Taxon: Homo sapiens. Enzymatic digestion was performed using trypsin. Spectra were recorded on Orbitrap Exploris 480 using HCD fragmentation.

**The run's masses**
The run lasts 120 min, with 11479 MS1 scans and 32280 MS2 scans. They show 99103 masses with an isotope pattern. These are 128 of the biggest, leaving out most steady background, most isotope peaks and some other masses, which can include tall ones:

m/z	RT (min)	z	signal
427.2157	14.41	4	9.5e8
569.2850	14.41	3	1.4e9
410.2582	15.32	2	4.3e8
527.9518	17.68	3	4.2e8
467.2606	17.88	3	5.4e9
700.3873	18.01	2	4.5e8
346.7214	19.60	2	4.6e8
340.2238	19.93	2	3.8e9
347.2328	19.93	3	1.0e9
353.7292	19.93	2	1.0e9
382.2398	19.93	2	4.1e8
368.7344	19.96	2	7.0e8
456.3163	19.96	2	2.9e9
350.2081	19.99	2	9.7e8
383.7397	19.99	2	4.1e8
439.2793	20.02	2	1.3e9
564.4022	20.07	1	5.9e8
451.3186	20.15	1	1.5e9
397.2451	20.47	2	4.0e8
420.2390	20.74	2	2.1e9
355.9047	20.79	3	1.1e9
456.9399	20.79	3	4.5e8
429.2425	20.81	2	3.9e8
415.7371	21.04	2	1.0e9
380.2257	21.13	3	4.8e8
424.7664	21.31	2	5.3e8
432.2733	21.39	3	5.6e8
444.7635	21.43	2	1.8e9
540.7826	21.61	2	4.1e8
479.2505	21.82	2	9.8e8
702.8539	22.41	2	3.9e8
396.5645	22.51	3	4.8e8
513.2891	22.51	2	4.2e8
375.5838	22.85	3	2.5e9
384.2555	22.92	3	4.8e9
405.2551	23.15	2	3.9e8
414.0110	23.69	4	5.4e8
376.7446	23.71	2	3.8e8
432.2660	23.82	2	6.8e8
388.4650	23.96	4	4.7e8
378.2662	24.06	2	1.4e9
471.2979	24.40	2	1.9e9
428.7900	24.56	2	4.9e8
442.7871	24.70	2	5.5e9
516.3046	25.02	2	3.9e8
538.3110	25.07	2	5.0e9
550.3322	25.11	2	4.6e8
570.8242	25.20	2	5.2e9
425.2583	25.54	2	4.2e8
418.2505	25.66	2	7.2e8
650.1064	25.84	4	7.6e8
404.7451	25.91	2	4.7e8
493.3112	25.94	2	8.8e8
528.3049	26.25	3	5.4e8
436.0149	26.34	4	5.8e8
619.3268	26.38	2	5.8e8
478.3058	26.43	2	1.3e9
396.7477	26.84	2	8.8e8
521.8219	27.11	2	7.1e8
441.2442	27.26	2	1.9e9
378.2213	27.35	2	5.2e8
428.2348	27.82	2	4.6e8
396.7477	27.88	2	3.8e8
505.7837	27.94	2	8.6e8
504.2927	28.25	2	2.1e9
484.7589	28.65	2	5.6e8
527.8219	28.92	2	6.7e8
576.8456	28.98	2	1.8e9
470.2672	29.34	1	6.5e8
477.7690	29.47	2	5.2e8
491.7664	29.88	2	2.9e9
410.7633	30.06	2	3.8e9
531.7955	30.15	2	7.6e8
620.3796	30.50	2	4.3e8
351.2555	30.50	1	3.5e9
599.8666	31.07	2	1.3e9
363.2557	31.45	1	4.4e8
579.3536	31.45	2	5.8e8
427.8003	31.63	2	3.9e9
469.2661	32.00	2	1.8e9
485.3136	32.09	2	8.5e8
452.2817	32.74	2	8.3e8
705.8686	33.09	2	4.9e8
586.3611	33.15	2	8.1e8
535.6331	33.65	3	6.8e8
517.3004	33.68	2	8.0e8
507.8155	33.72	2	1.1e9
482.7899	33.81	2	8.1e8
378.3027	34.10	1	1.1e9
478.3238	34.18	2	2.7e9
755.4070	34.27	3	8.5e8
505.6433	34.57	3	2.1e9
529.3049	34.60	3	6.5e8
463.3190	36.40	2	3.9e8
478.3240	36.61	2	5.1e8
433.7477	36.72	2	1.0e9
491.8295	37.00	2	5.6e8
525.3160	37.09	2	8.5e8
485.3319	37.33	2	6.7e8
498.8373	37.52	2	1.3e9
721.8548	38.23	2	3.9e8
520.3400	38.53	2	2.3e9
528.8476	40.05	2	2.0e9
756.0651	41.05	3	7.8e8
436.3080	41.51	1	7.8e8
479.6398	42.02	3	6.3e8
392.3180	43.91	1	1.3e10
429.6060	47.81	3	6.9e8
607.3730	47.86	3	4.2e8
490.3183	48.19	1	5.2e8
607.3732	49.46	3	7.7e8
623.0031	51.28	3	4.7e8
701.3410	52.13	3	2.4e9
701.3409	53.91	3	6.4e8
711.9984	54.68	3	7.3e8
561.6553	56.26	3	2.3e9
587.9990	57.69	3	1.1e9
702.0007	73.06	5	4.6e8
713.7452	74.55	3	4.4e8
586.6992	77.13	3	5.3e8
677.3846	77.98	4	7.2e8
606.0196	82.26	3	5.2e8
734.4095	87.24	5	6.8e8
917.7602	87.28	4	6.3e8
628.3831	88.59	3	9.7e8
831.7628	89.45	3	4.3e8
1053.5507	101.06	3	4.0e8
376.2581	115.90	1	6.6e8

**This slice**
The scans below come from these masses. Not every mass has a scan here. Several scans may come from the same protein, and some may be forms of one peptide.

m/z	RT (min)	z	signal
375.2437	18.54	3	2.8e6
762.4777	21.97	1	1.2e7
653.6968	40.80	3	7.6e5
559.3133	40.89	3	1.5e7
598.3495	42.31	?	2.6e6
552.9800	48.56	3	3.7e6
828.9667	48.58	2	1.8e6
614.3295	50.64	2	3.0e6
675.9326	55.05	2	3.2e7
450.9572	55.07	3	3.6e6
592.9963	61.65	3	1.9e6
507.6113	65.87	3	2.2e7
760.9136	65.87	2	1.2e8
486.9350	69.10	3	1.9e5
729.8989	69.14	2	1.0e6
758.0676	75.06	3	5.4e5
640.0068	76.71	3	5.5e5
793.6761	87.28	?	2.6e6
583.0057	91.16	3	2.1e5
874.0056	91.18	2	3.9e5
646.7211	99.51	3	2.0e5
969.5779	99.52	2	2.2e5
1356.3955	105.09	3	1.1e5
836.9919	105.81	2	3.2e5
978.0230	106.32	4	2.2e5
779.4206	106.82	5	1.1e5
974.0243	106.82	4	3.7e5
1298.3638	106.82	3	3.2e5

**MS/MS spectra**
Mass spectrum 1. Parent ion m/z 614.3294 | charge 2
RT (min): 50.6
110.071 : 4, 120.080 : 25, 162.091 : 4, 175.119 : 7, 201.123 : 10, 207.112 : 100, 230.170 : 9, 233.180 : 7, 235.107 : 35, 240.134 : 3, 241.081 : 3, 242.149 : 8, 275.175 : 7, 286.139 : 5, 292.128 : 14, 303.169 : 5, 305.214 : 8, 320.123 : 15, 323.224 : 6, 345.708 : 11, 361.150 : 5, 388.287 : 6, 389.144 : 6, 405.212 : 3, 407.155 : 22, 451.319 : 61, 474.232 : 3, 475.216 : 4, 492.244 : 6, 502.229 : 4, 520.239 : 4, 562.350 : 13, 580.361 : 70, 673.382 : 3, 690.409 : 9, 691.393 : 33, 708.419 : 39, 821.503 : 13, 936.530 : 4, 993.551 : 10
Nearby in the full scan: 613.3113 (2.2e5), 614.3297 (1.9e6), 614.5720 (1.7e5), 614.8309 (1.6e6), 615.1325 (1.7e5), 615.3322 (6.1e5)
Proposed peptide: SFGDLQEK[TMTpro], almost certain
Protein: Collagen alpha-3(VI) chain (COL6A3, P12111)
Interpreted peaks:
| m/z | ion |
|---|---|
| 120.080 | imm F |
| 207.112 | a2 |
| 235.107 | b2 |
| 242.149 | int. LQ |
| 286.139 | int. GDL |
| 292.128 | b3 |
| 305.214 | cleaved tag |
| 320.123 | int. FGD |
| 389.144 | b4-H2O |
| 407.155 | b4 |
| 451.319 | y1 |
| 492.244 | a5 |
| 502.229 | b5-H2O |
| 520.239 | b5 |
| 562.350 | y2-H2O |
| 580.361 | y2 |
| 690.409 | y3-H2O |
| 691.393 | y3-NH3 |
| 708.419 | y3 |
| 821.503 | y4 |
| 936.530 | y5 |
| 993.551 | y6 |

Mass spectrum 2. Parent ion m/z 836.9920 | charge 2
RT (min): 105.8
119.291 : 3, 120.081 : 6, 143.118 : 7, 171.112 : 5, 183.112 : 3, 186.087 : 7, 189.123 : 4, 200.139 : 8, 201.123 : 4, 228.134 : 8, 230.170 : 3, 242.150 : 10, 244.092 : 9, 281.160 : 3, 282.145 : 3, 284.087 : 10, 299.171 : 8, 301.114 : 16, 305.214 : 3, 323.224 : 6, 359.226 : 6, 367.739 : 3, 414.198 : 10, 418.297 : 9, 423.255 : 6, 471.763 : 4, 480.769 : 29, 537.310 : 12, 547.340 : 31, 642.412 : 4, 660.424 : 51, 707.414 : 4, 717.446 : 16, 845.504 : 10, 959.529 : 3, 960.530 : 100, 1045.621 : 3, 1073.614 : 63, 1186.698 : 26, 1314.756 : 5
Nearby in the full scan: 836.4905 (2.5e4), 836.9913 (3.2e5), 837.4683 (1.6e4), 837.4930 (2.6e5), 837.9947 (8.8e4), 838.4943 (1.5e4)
Proposed peptide: [TMTpro]-LEIGQDLIQVAVA, almost certain
Protein: Collagen alpha-3(VI) chain (COL6A3, P12111)
Interpreted peaks:
| m/z | ion |
|---|---|
| 171.112 | y2-H2O |
| 186.087 | int. GQ |
| 189.123 | y2 |
| 200.139 | int. QV-CO |
| 228.134 | int. QV |
| 242.150 | y3-H2O |
| 244.092 | int. QD |
| 299.171 | int. IGQ |
| 301.114 | int. GQD |
| 305.214 | cleaved tag |
| 359.226 | y4 |
| 414.198 | int. IGQD |
| 418.297 | b1 |
| 547.340 | b2 |
| 642.412 | b3-H2O |
| 660.424 | b3 |
| 717.446 | b4 |
| 845.504 | b5 |
| 960.530 | b6 |
| 1045.621 | a7 |
| 1073.614 | b7 |
| 1186.698 | b8 |
| 1314.756 | b9 |

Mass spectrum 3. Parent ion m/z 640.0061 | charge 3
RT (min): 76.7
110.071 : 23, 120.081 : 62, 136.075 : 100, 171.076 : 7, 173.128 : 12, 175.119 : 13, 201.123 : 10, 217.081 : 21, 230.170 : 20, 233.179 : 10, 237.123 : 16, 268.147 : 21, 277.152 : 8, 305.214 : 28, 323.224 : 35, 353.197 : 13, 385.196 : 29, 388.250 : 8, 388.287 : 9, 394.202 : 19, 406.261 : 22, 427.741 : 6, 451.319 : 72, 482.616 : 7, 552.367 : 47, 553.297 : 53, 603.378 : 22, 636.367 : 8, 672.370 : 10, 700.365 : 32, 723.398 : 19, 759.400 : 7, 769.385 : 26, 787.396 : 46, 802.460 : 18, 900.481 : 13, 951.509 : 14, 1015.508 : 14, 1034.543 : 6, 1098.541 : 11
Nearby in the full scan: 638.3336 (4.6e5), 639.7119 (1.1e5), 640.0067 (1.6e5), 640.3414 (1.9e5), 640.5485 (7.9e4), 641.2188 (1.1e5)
Proposed peptide: [TMTpro]-TM[Oxidation]FSLDTYSTK[TMTpro], almost certain
Protein: Collagen alpha-3(VI) chain (COL6A3, P12111)
Interpreted peaks:
| m/z | ion |
|---|---|
| 120.081 | imm F |
| 136.075 | imm Y |
| 173.128 | int. SL-CO |
| 201.123 | int. SL |
| 217.081 | int. DT |
| 305.214 | cleaved tag |
| 406.261 | b1 |
| 451.319 | y1 |
| 552.367 | y2 |
| 553.297 | b2 |
| 636.367 | b3-CH4SO |
| 672.370 | a3 |
| 700.365 | b3 |
| 723.398 | b4-CH4SO |
| 759.400 | a4 |
| 769.385 | b4-H2O |
| 787.396 | b4 |
| 802.460 | y4 |
| 900.481 | b5 |
| 951.509 | b6-CH4SO |
| 1015.508 | b6 |
| 1098.541 | b7-H2O |

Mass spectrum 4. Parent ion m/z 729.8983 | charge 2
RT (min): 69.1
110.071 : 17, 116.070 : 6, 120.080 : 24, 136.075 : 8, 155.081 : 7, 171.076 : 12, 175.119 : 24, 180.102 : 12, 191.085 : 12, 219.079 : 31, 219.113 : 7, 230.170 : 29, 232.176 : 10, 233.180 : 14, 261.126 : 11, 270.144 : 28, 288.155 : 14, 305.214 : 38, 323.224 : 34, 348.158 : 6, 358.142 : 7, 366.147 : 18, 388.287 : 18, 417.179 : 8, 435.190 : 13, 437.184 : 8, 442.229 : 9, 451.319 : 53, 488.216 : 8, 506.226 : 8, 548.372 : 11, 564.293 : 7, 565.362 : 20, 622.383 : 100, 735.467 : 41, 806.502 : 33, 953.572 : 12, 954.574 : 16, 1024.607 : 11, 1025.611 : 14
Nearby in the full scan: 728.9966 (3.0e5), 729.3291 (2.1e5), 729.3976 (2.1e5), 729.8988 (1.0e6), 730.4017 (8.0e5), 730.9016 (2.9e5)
Proposed peptide: SSIM[Oxidation]AFAIGNK[TMTpro], almost certain
Protein: Collagen alpha-3(VI) chain (COL6A3, P12111)
Interpreted peaks:
| m/z | ion |
|---|---|
| 120.080 | imm F |
| 191.085 | int. M[Oxidation]A-CO |
| 219.079 | int. M[Oxidation]A |
| 219.113 | int. AF |
| 261.126 | int. IM[Oxidation] |
| 270.144 | b3-H2O |
| 288.155 | b3 |
| 305.214 | cleaved tag |
| 348.158 | int. SIM[Oxidation] |
| 366.147 | int. M[Oxidation]AF |
| 417.179 | b4-H2O |
| 435.190 | b4 |
| 437.184 | int. M[Oxidation]AFA |
| 442.229 | b5-CH4SO |
| 451.319 | y1 |
| 488.216 | b5-H2O |
| 506.226 | b5 |
| 565.362 | y2 |
| 622.383 | y3 |
| 735.467 | y4 |
| 806.502 | y5 |
| 953.572 | y6 |
| 1024.607 | y7 |
| 1025.611 | y7 M+1 |

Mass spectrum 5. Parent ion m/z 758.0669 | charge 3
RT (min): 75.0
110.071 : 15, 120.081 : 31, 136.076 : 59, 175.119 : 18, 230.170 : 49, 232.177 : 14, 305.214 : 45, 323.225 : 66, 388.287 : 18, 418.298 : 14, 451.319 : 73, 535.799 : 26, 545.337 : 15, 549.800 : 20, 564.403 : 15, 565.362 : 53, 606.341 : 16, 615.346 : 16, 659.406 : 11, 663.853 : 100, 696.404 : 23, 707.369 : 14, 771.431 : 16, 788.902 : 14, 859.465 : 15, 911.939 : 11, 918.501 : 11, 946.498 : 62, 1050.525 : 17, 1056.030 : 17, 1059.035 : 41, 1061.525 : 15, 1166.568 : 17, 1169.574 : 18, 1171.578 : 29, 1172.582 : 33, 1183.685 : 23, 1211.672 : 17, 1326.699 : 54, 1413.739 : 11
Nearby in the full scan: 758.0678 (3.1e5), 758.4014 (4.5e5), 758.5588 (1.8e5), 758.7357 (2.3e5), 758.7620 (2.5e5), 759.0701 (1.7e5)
Proposed peptide: [TMTpro]-TRPEFYLN[Deamidated]SYMNK[TMTpro], almost certain
Protein: Collagen alpha-3(VI) chain (COL6A3, P12111)
Interpreted peaks:
| m/z | ion |
|---|---|
| 120.081 | imm F |
| 136.076 | imm Y |
| 305.214 | cleaved tag |
| 451.319 | y1 |
| 545.337 | b2-NH3 |
| 549.800 | b6(2+) |
| 565.362 | y2 |
| 606.341 | b7(2+) |
| 663.853 | b8(2+) |
| 696.404 | y3 |
| 707.369 | b9(2+) |
| 771.431 | b4-NH3 |
| 788.902 | b10(2+) |
| 859.465 | y4 |
| 918.501 | b5-NH3 |
| 946.498 | y5 |
| 1061.525 | y6 |
| 1183.685 | a7 |
| 1211.672 | b7 |
| 1326.699 | b8 |
| 1413.739 | b9 |

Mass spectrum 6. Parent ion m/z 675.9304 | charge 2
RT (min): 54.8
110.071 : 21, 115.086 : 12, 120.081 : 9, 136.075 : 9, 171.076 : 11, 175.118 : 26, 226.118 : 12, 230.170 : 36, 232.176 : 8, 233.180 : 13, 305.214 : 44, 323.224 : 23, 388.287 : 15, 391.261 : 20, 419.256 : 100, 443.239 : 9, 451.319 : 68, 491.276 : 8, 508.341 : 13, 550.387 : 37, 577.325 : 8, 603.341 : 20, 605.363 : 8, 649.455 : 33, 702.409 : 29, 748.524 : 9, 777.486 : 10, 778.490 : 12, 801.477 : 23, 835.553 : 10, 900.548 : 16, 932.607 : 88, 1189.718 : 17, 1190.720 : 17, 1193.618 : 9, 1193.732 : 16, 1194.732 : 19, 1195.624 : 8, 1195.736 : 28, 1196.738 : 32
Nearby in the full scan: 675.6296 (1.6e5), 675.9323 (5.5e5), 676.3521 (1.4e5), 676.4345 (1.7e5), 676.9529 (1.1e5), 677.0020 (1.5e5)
Proposed peptide: [TMTpro]-NPSVVVK[TMTpro], almost certain
Protein: Collagen alpha-3(VI) chain (COL6A3, P12111)
Interpreted peaks:
| m/z | ion |
|---|---|
| 305.214 | cleaved tag |
| 391.261 | a1 |
| 419.256 | b1 |
| 451.319 | y1 |
| 550.387 | y2 |
| 603.341 | b3 |
| 649.455 | y3 |
| 702.409 | b4 |
| 748.524 | y4 |
| 801.477 | b5 |
| 835.553 | y5 |
| 900.548 | b6 |
| 932.607 | y6 |

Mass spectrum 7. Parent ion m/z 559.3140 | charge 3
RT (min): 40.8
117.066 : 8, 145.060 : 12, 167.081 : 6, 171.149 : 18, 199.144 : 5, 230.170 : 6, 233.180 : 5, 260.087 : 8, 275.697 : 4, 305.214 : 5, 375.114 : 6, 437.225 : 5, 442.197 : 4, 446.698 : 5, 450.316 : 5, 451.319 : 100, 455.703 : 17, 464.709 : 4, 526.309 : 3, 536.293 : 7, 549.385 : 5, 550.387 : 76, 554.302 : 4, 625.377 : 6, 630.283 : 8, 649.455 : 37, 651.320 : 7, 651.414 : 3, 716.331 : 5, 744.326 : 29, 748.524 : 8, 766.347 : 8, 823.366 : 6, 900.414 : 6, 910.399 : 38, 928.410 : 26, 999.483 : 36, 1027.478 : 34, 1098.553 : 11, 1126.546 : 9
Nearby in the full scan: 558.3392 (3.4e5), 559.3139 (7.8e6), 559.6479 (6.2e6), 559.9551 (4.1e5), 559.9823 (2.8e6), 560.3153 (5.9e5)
Against scan 6, the neutral mass is about 325.07 Da heavier. The peaks in common include that scan's y1, y2, y3 and y4. Moved by the same mass: that scan's b1 to 744.326 (b7 here), b3 to 928.410 (b9 here), b4 to 1027.478 (b10 here), b5 to 1126.546 (b11 here).
Proposed peptide: SGDDVRNPSVVVK[TMTpro], almost certain
Protein: Collagen alpha-3(VI) chain (COL6A3, P12111)
Interpreted peaks:
| m/z | ion |
|---|---|
| 117.066 | a2 |
| 145.060 | b2 |
| 171.149 | int. VV-CO |
| 199.144 | int. VV |
| 260.087 | b3 |
| 275.697 | y2(2+) |
| 305.214 | cleaved tag |
| 375.114 | b4 |
| 451.319 | y1 |
| 455.703 | b9-H2O(2+) |
| 464.709 | b9(2+) |
| 550.387 | y2 |
| 630.283 | b6 |
| 649.455 | y3 |
| 651.414 | y9(2+) |
| 716.331 | a7 |
| 744.326 | b7 |
| 748.524 | y4 |
| 823.366 | b8-H2O |
| 900.414 | a9 |
| 910.399 | b9-H2O |
| 928.410 | b9 |
| 999.483 | a10 |
| 1027.478 | b10 |
| 1098.553 | a11 |
| 1126.546 | b11 |

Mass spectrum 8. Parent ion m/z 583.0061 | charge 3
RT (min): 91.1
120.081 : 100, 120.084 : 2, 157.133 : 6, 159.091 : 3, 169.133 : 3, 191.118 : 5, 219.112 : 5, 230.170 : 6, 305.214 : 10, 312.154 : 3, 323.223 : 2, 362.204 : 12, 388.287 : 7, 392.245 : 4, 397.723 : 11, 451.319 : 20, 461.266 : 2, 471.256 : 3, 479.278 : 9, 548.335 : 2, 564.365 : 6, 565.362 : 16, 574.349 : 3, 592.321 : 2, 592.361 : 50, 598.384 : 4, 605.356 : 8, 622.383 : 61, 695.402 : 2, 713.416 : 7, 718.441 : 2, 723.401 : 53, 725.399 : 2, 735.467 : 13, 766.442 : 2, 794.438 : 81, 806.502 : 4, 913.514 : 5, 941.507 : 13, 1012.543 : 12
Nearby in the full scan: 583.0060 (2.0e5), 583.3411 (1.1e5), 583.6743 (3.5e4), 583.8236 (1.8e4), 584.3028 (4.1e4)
Relative to scan 4, the neutral mass is about 288.21 Da heavier. Recurring here: scan 4's y1, y2, y3, y4 and y5. Shifted by that mass: that scan's b4 to 723.401, b5 to 794.438.
Proposed peptide: [TMTpro]-SSIMAFAIGNK[TMTpro], almost certain
Protein: Collagen alpha-3(VI) chain (COL6A3, P12111)
Interpreted peaks:
| m/z | ion |
|---|---|
| 120.081 | imm F |
| 191.118 | int. AF-CO |
| 219.112 | int. AF |
| 305.214 | cleaved tag |
| 392.245 | b1 |
| 451.319 | y1 |
| 461.266 | b2-H2O |
| 479.278 | b2 |
| 548.335 | y2-NH3 |
| 564.365 | a3 |
| 565.362 | y2 |
| 574.349 | b3-H2O |
| 592.361 | b3 |
| 605.356 | y3-NH3 |
| 622.383 | y3 |
| 695.402 | a4 |
| 718.441 | y4-NH3 |
| 723.401 | b4 |
| 735.467 | y4 |
| 766.442 | a5 |
| 794.438 | b5 |
| 806.502 | y5 |
| 913.514 | a6 |
| 941.507 | b6 |
| 1012.543 | b7 |

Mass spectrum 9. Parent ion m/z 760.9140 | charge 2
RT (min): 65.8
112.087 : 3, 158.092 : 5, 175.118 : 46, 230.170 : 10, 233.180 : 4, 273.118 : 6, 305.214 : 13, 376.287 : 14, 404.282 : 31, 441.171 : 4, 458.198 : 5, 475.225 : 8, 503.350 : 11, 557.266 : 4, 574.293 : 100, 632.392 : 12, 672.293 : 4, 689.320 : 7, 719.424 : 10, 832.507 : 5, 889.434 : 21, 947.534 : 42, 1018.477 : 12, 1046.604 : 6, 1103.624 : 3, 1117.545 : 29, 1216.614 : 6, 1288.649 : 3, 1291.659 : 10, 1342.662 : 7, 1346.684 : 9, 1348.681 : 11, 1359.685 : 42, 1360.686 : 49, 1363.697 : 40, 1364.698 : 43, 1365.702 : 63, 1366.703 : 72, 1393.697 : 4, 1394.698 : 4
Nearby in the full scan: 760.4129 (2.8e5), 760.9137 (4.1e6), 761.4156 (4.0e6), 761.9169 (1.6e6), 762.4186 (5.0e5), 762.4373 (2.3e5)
Proposed peptide: [TMTpro]-VVESLDVGQDR, almost certain
Protein: Collagen alpha-3(VI) chain (COL6A3, P12111)
Interpreted peaks:
| m/z | ion |
|---|---|
| 112.087 | imm R-NH3 |
| 158.092 | y1-NH3 |
| 175.118 | y1 |
| 273.118 | y2-NH3 |
| 305.214 | cleaved tag |
| 376.287 | a1 |
| 404.282 | b1 |
| 458.198 | y4-NH3 |
| 475.225 | y4 |
| 503.350 | b2 |
| 557.266 | y5-NH3 |
| 574.293 | y5 |
| 632.392 | b3 |
| 672.293 | y6-NH3 |
| 689.320 | y6 |
| 719.424 | b4 |
| 832.507 | b5 |
| 889.434 | y8 |
| 947.534 | b6 |
| 1018.477 | y9 |
| 1046.604 | b7 |
| 1103.624 | b8 |
| 1117.545 | y10 |

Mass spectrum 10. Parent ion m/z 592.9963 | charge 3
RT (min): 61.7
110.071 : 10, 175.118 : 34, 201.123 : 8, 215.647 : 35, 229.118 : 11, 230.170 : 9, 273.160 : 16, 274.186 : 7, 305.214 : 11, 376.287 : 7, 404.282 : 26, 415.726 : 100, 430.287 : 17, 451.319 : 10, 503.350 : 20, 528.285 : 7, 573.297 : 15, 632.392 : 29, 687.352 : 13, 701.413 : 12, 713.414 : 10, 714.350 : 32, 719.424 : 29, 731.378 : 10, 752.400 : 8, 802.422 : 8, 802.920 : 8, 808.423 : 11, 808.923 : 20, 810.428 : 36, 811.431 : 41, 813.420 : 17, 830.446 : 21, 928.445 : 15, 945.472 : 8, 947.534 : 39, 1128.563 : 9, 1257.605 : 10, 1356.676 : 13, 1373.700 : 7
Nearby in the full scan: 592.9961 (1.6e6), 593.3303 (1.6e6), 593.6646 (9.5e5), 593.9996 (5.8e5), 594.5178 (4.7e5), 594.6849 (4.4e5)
Relative to scan 9, the neutral mass is about 256.15 Da heavier. Shared peaks include scan 9's b1, b2, b3, b4, b6 and y1. Moved by the same mass: scan 9's y4 to 731.378 (y6 here), y5 to 830.446 (y7 here), y6 to 945.472 (y8 here), y10 to 1373.700 (y12 here).
Proposed peptide: [TMTpro]-VVESLDVGQ[Deamidated]DRVR, almost certain
Protein: Collagen alpha-3(VI) chain (COL6A3, P12111)
Interpreted peaks:
| m/z | ion |
|---|---|
| 175.118 | y1 |
| 201.123 | int. SL |
| 215.647 | y3(2+) |
| 229.118 | int. VE |
| 273.160 | y4(2+) |
| 274.186 | y2 |
| 305.214 | cleaved tag |
| 376.287 | a1 |
| 404.282 | b1 |
| 415.726 | y7(2+) |
| 430.287 | y3 |
| 503.350 | b2 |
| 528.285 | y4-NH3 |
| 573.297 | y10(2+) |
| 632.392 | b3 |
| 687.352 | y12(2+) |
| 701.413 | b4-H2O |
| 714.350 | y6-NH3 |
| 719.424 | b4 |
| 731.378 | y6 |
| 752.400 | b11(2+) |
| 813.420 | y7-NH3 |
| 830.446 | y7 |
| 928.445 | y8-NH3 |
| 945.472 | y8 |
| 947.534 | b6 |
| 1128.563 | y10-NH3 |
| 1257.605 | y11-NH3 |
| 1356.676 | y12-NH3 |
| 1373.700 | y12 |

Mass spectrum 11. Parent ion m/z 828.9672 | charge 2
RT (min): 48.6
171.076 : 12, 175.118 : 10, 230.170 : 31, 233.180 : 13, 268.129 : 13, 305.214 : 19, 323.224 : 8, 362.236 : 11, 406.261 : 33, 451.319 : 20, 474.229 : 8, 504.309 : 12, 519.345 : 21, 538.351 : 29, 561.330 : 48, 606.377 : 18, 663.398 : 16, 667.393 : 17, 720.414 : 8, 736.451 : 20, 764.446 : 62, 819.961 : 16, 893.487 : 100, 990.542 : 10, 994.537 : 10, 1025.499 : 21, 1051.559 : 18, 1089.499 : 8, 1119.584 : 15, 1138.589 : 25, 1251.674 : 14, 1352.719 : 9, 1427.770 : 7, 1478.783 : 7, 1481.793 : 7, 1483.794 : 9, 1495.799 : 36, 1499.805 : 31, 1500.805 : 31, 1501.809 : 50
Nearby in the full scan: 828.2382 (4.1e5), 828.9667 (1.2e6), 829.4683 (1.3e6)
Proposed peptide: [TMTpro]-TLSGTPEESK[TMTpro], almost certain
Protein: a variant or close relative of Collagen alpha-3(VI) chain (COL6A3, P12111)
Interpreted peaks:
| m/z | ion |
|---|---|
| 305.214 | cleaved tag |
| 406.261 | b1 |
| 451.319 | y1 |
| 519.345 | b2 |
| 538.351 | y2 |
| 606.377 | b3 |
| 663.398 | b4 |
| 667.393 | y3 |
| 736.451 | a5 |
| 764.446 | b5 |
| 819.961 | precursor-H2O(2+) |
| 893.487 | y5 |
| 990.542 | b7 |
| 994.537 | y6 |
| 1051.559 | y7 |
| 1119.584 | b8 |
| 1138.589 | y8 |
| 1251.674 | y9 |

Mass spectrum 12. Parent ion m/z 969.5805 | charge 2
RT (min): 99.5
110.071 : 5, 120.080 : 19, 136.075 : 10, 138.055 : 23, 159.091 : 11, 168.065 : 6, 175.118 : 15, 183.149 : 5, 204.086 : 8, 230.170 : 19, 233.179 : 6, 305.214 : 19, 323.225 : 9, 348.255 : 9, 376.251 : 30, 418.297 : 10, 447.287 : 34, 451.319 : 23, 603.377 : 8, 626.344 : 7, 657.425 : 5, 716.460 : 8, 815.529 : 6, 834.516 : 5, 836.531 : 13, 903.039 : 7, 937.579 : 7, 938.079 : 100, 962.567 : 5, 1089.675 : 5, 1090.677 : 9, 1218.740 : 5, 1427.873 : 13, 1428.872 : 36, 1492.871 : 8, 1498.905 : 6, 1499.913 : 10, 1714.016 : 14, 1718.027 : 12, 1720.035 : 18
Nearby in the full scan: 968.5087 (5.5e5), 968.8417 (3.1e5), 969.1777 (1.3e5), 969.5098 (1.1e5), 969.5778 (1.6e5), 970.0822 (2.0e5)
Proposed peptide: [TMTpro]-AAPLQGM[Oxidation]LPGLLAPLR, highly likely
Protein: Collagen alpha-3(VI) chain (COL6A3, P12111)
Interpreted peaks:
| m/z | ion |
|---|---|
| 175.118 | y1 |
| 305.214 | cleaved tag |
| 348.255 | a1 |
| 376.251 | b1 |
| 447.287 | b2 |
| 657.425 | b4 |
| 836.531 | y8 |
| 937.579 | precursor-CH4SO(2+) |
| 1089.675 | y11-CH4SO |
| 1427.873 | y14-CH4SO |
| 1498.905 | y15-CH4SO |
| 1499.913 | y15-CH4SO M+1 |

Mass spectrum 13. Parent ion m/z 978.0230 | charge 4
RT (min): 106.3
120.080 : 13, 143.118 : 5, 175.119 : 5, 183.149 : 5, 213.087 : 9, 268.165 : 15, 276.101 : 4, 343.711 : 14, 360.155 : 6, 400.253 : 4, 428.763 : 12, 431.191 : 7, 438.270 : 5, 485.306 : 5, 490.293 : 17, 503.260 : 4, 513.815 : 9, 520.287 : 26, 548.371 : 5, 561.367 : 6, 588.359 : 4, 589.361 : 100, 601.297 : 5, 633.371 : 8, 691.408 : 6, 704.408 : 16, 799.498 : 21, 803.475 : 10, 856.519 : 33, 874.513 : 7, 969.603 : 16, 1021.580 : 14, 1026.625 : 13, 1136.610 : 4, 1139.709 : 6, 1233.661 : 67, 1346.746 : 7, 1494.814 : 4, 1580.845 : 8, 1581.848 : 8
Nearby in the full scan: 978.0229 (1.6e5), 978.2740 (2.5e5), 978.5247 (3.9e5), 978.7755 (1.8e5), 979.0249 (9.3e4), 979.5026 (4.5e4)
Proposed peptide: [TMTpro]-GGAVPIGIGIGNADITEM[Oxidation]QTISFIPDFAVAIPTFR, almost certain
Protein: Collagen alpha-3(VI) chain (COL6A3, P12111)
Interpreted peaks:
| m/z | ion |
|---|---|
| 120.080 | imm F |
| 175.119 | y1 |
| 213.087 | int. PD |
| 268.165 | int. AVP |
| 276.101 | int. M[Oxidation]Q |
| 360.155 | int. PDF |
| 431.191 | int. PDFA |
| 438.270 | int. PIGIG |
| 490.293 | b3 |
| 503.260 | y4-NH3 |
| 520.287 | y4 |
| 561.367 | a4 |
| 589.361 | b4 |
| 601.297 | int. PDFAVA |
| 633.371 | y5 |
| 704.408 | y6 |
| 799.498 | b6 |
| 803.475 | y7 |
| 856.519 | b7 |
| 874.513 | y8 |
| 969.603 | b8 |
| 1021.580 | y9 |
| 1026.625 | b9 |
| 1136.610 | y10 |
| 1139.709 | b10 |
| 1233.661 | y11 |
| 1346.746 | y12 |
| 1580.845 | y14 |
| 1581.848 | y14 M+1 |

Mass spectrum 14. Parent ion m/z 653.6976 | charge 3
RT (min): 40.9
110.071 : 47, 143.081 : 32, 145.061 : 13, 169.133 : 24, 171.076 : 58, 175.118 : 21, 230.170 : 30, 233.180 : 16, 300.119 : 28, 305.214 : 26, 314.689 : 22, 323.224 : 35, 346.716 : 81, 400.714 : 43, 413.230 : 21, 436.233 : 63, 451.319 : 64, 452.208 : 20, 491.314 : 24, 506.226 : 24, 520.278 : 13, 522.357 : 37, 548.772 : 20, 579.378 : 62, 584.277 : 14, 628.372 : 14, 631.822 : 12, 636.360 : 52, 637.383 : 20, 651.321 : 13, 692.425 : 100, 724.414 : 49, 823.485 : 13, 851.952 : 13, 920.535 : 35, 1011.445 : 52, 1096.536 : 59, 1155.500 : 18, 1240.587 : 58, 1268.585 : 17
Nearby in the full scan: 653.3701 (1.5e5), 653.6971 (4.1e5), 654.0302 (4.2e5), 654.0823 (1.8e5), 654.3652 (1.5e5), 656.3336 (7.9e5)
Proposed peptide: [TMTpro]-SVHN[Deamidated]GAPAPVSGEK[TMTpro], highly likely
Protein: Collagen alpha-3(VI) chain (COL6A3, P12111)
Interpreted peaks:
| m/z | ion |
|---|---|
| 110.071 | imm H |
| 305.214 | cleaved tag |
| 314.689 | b3(2+) |
| 400.714 | b5(2+) |
| 436.233 | b6(2+) |
| 451.319 | y1 |
| 491.314 | b2 |
| 520.278 | b8(2+) |
| 628.372 | b3 |
| 637.383 | y3 |
| 724.414 | y4 |
| 823.485 | y5 |
| 920.535 | y6 |

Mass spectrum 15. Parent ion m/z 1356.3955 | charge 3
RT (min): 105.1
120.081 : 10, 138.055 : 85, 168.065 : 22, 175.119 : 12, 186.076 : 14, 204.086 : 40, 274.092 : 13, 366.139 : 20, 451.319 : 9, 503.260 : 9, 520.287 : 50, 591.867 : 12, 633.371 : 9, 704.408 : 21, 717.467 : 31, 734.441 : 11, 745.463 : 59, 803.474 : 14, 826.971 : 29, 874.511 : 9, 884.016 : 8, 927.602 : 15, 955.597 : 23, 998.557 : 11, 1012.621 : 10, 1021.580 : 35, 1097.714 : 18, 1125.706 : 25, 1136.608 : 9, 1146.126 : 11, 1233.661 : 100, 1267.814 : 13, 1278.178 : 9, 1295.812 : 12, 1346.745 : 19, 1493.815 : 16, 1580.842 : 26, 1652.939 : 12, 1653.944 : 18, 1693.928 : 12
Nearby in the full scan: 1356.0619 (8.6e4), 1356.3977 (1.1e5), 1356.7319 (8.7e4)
Proposed peptide: [TMTpro]-RGGAVPIGIGIGNADITEM[Oxidation]QTISFIPDFAVAIPTFR via the M+2 peak, almost certain
Protein: Collagen alpha-3(VI) chain (COL6A3, P12111)
Interpreted peaks:
| m/z | ion |
|---|---|
| 120.081 | imm F |
| 175.119 | y1 |
| 503.260 | y4-NH3 |
| 520.287 | y4 |
| 591.867 | b10(2+) |
| 633.371 | y5 |
| 704.408 | y6 |
| 717.467 | a5 |
| 745.463 | b5 |
| 803.474 | y7 |
| 826.971 | b15(2+) |
| 874.511 | y8 |
| 927.602 | a7 |
| 955.597 | b7 |
| 998.557 | b18(2+) |
| 1012.621 | b8 |
| 1021.580 | y9 |
| 1097.714 | a9 |
| 1125.706 | b9 |
| 1136.608 | y10 |
| 1233.661 | y11 |
| 1267.814 | a11 |
| 1278.178 | b23-NH3(2+) |
| 1295.812 | b11 |
| 1346.745 | y12 |
| 1493.815 | y13 |
| 1580.842 | y14 |
| 1652.939 | b15 |
| 1653.944 | b15 M+1 |
| 1693.928 | y15 |

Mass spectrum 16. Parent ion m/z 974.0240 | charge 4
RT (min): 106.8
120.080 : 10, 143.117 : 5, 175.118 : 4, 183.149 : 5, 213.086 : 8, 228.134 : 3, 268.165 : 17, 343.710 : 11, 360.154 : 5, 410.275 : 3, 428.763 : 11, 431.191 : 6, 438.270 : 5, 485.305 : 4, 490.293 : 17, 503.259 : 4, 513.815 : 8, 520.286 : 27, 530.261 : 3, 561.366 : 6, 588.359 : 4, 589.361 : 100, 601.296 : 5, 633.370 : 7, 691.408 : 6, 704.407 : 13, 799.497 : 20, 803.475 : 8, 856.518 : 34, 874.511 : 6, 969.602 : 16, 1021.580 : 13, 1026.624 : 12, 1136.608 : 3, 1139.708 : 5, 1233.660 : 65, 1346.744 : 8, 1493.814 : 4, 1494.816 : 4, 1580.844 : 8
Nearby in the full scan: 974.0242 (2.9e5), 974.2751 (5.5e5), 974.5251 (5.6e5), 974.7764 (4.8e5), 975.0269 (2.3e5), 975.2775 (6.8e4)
Relative to scan 13, the neutral mass is about 16.00 Da lighter. Shared peaks include that scan's y6, y7, y8, y9, y10, y11, y12 and y14.
Proposed peptide: [TMTpro]-GGAVPIGIGIGNADITEMQTISFIPDFAVAIPTFR, almost certain
Protein: Collagen alpha-3(VI) chain (COL6A3, P12111)
Interpreted peaks:
| m/z | ion |
|---|---|
| 120.080 | imm F |
| 175.118 | y1 |
| 213.086 | int. PD |
| 228.134 | int. GAV |
| 268.165 | int. AVP |
| 360.154 | int. PDF |
| 431.191 | int. PDFA |
| 438.270 | int. PIGIG |
| 490.293 | b3 |
| 503.259 | y4-NH3 |
| 520.286 | y4 |
| 530.261 | int. PDFAV |
| 561.366 | a4 |
| 589.361 | b4 |
| 601.296 | int. PDFAVA |
| 633.370 | y5 |
| 704.407 | y6 |
| 799.497 | b6 |
| 803.475 | y7 |
| 856.518 | b7 |
| 874.511 | y8 |
| 969.602 | b8 |
| 1021.580 | y9 |
| 1026.624 | b9 |
| 1136.608 | y10 |
| 1139.708 | b10 |
| 1233.660 | y11 |
| 1346.744 | y12 |
| 1493.814 | y13 |
| 1494.816 | y13 M+1 |
| 1580.844 | y14 |

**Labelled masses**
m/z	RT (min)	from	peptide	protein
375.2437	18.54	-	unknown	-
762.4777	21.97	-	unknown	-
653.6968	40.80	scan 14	[TMTpro]-SVHN[Deamidated]GAPAPVSGEK[TMTpro]	COL6A3
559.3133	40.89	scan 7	SGDDVRNPSVVVK[TMTpro]	COL6A3
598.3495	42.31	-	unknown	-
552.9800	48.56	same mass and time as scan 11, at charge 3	[TMTpro]-TLSGTPEESK[TMTpro]	a variant or close relative of COL6A3
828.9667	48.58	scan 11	[TMTpro]-TLSGTPEESK[TMTpro]	a variant or close relative of COL6A3
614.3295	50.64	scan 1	SFGDLQEK[TMTpro]	COL6A3
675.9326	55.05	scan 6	[TMTpro]-NPSVVVK[TMTpro]	COL6A3
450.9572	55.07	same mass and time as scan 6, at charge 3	[TMTpro]-NPSVVVK[TMTpro]	COL6A3
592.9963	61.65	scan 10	[TMTpro]-VVESLDVGQ[Deamidated]DRVR	COL6A3
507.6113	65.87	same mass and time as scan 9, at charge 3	[TMTpro]-VVESLDVGQDR	COL6A3
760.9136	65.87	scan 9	[TMTpro]-VVESLDVGQDR	COL6A3
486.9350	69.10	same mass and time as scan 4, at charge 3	SSIM[Oxidation]AFAIGNK[TMTpro]	COL6A3
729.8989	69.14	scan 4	SSIM[Oxidation]AFAIGNK[TMTpro]	COL6A3
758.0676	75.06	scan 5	[TMTpro]-TRPEFYLN[Deamidated]SYMNK[TMTpro]	COL6A3
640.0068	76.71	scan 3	[TMTpro]-TM[Oxidation]FSLDTYSTK[TMTpro]	COL6A3
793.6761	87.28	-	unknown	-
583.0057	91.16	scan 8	[TMTpro]-SSIMAFAIGNK[TMTpro]	COL6A3
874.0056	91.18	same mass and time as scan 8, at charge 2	[TMTpro]-SSIMAFAIGNK[TMTpro]	COL6A3
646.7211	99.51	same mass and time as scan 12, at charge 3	[TMTpro]-AAPLQGM[Oxidation]LPGLLAPLR	COL6A3
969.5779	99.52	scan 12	[TMTpro]-AAPLQGM[Oxidation]LPGLLAPLR	COL6A3
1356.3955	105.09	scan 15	[TMTpro]-RGGAVPIGIGIGNADITEM[Oxidation]QTISFIPDFAVAIPTFR via the M+2 peak	COL6A3
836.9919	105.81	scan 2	[TMTpro]-LEIGQDLIQVAVA	COL6A3
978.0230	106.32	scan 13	[TMTpro]-GGAVPIGIGIGNADITEM[Oxidation]QTISFIPDFAVAIPTFR	COL6A3
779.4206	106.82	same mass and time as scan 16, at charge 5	[TMTpro]-GGAVPIGIGIGNADITEMQTISFIPDFAVAIPTFR	COL6A3
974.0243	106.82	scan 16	[TMTpro]-GGAVPIGIGIGNADITEMQTISFIPDFAVAIPTFR	COL6A3
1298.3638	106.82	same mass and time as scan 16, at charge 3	[TMTpro]-GGAVPIGIGIGNADITEMQTISFIPDFAVAIPTFR	COL6A3

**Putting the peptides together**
- Scans 1, 2, 3, 4, 5, 6, 7, 8, 9, 10, 11, 12, 13, 14, 15 and 16: 14 peptides of Collagen alpha-3(VI) chain (COL6A3, P12111) or of its close relatives.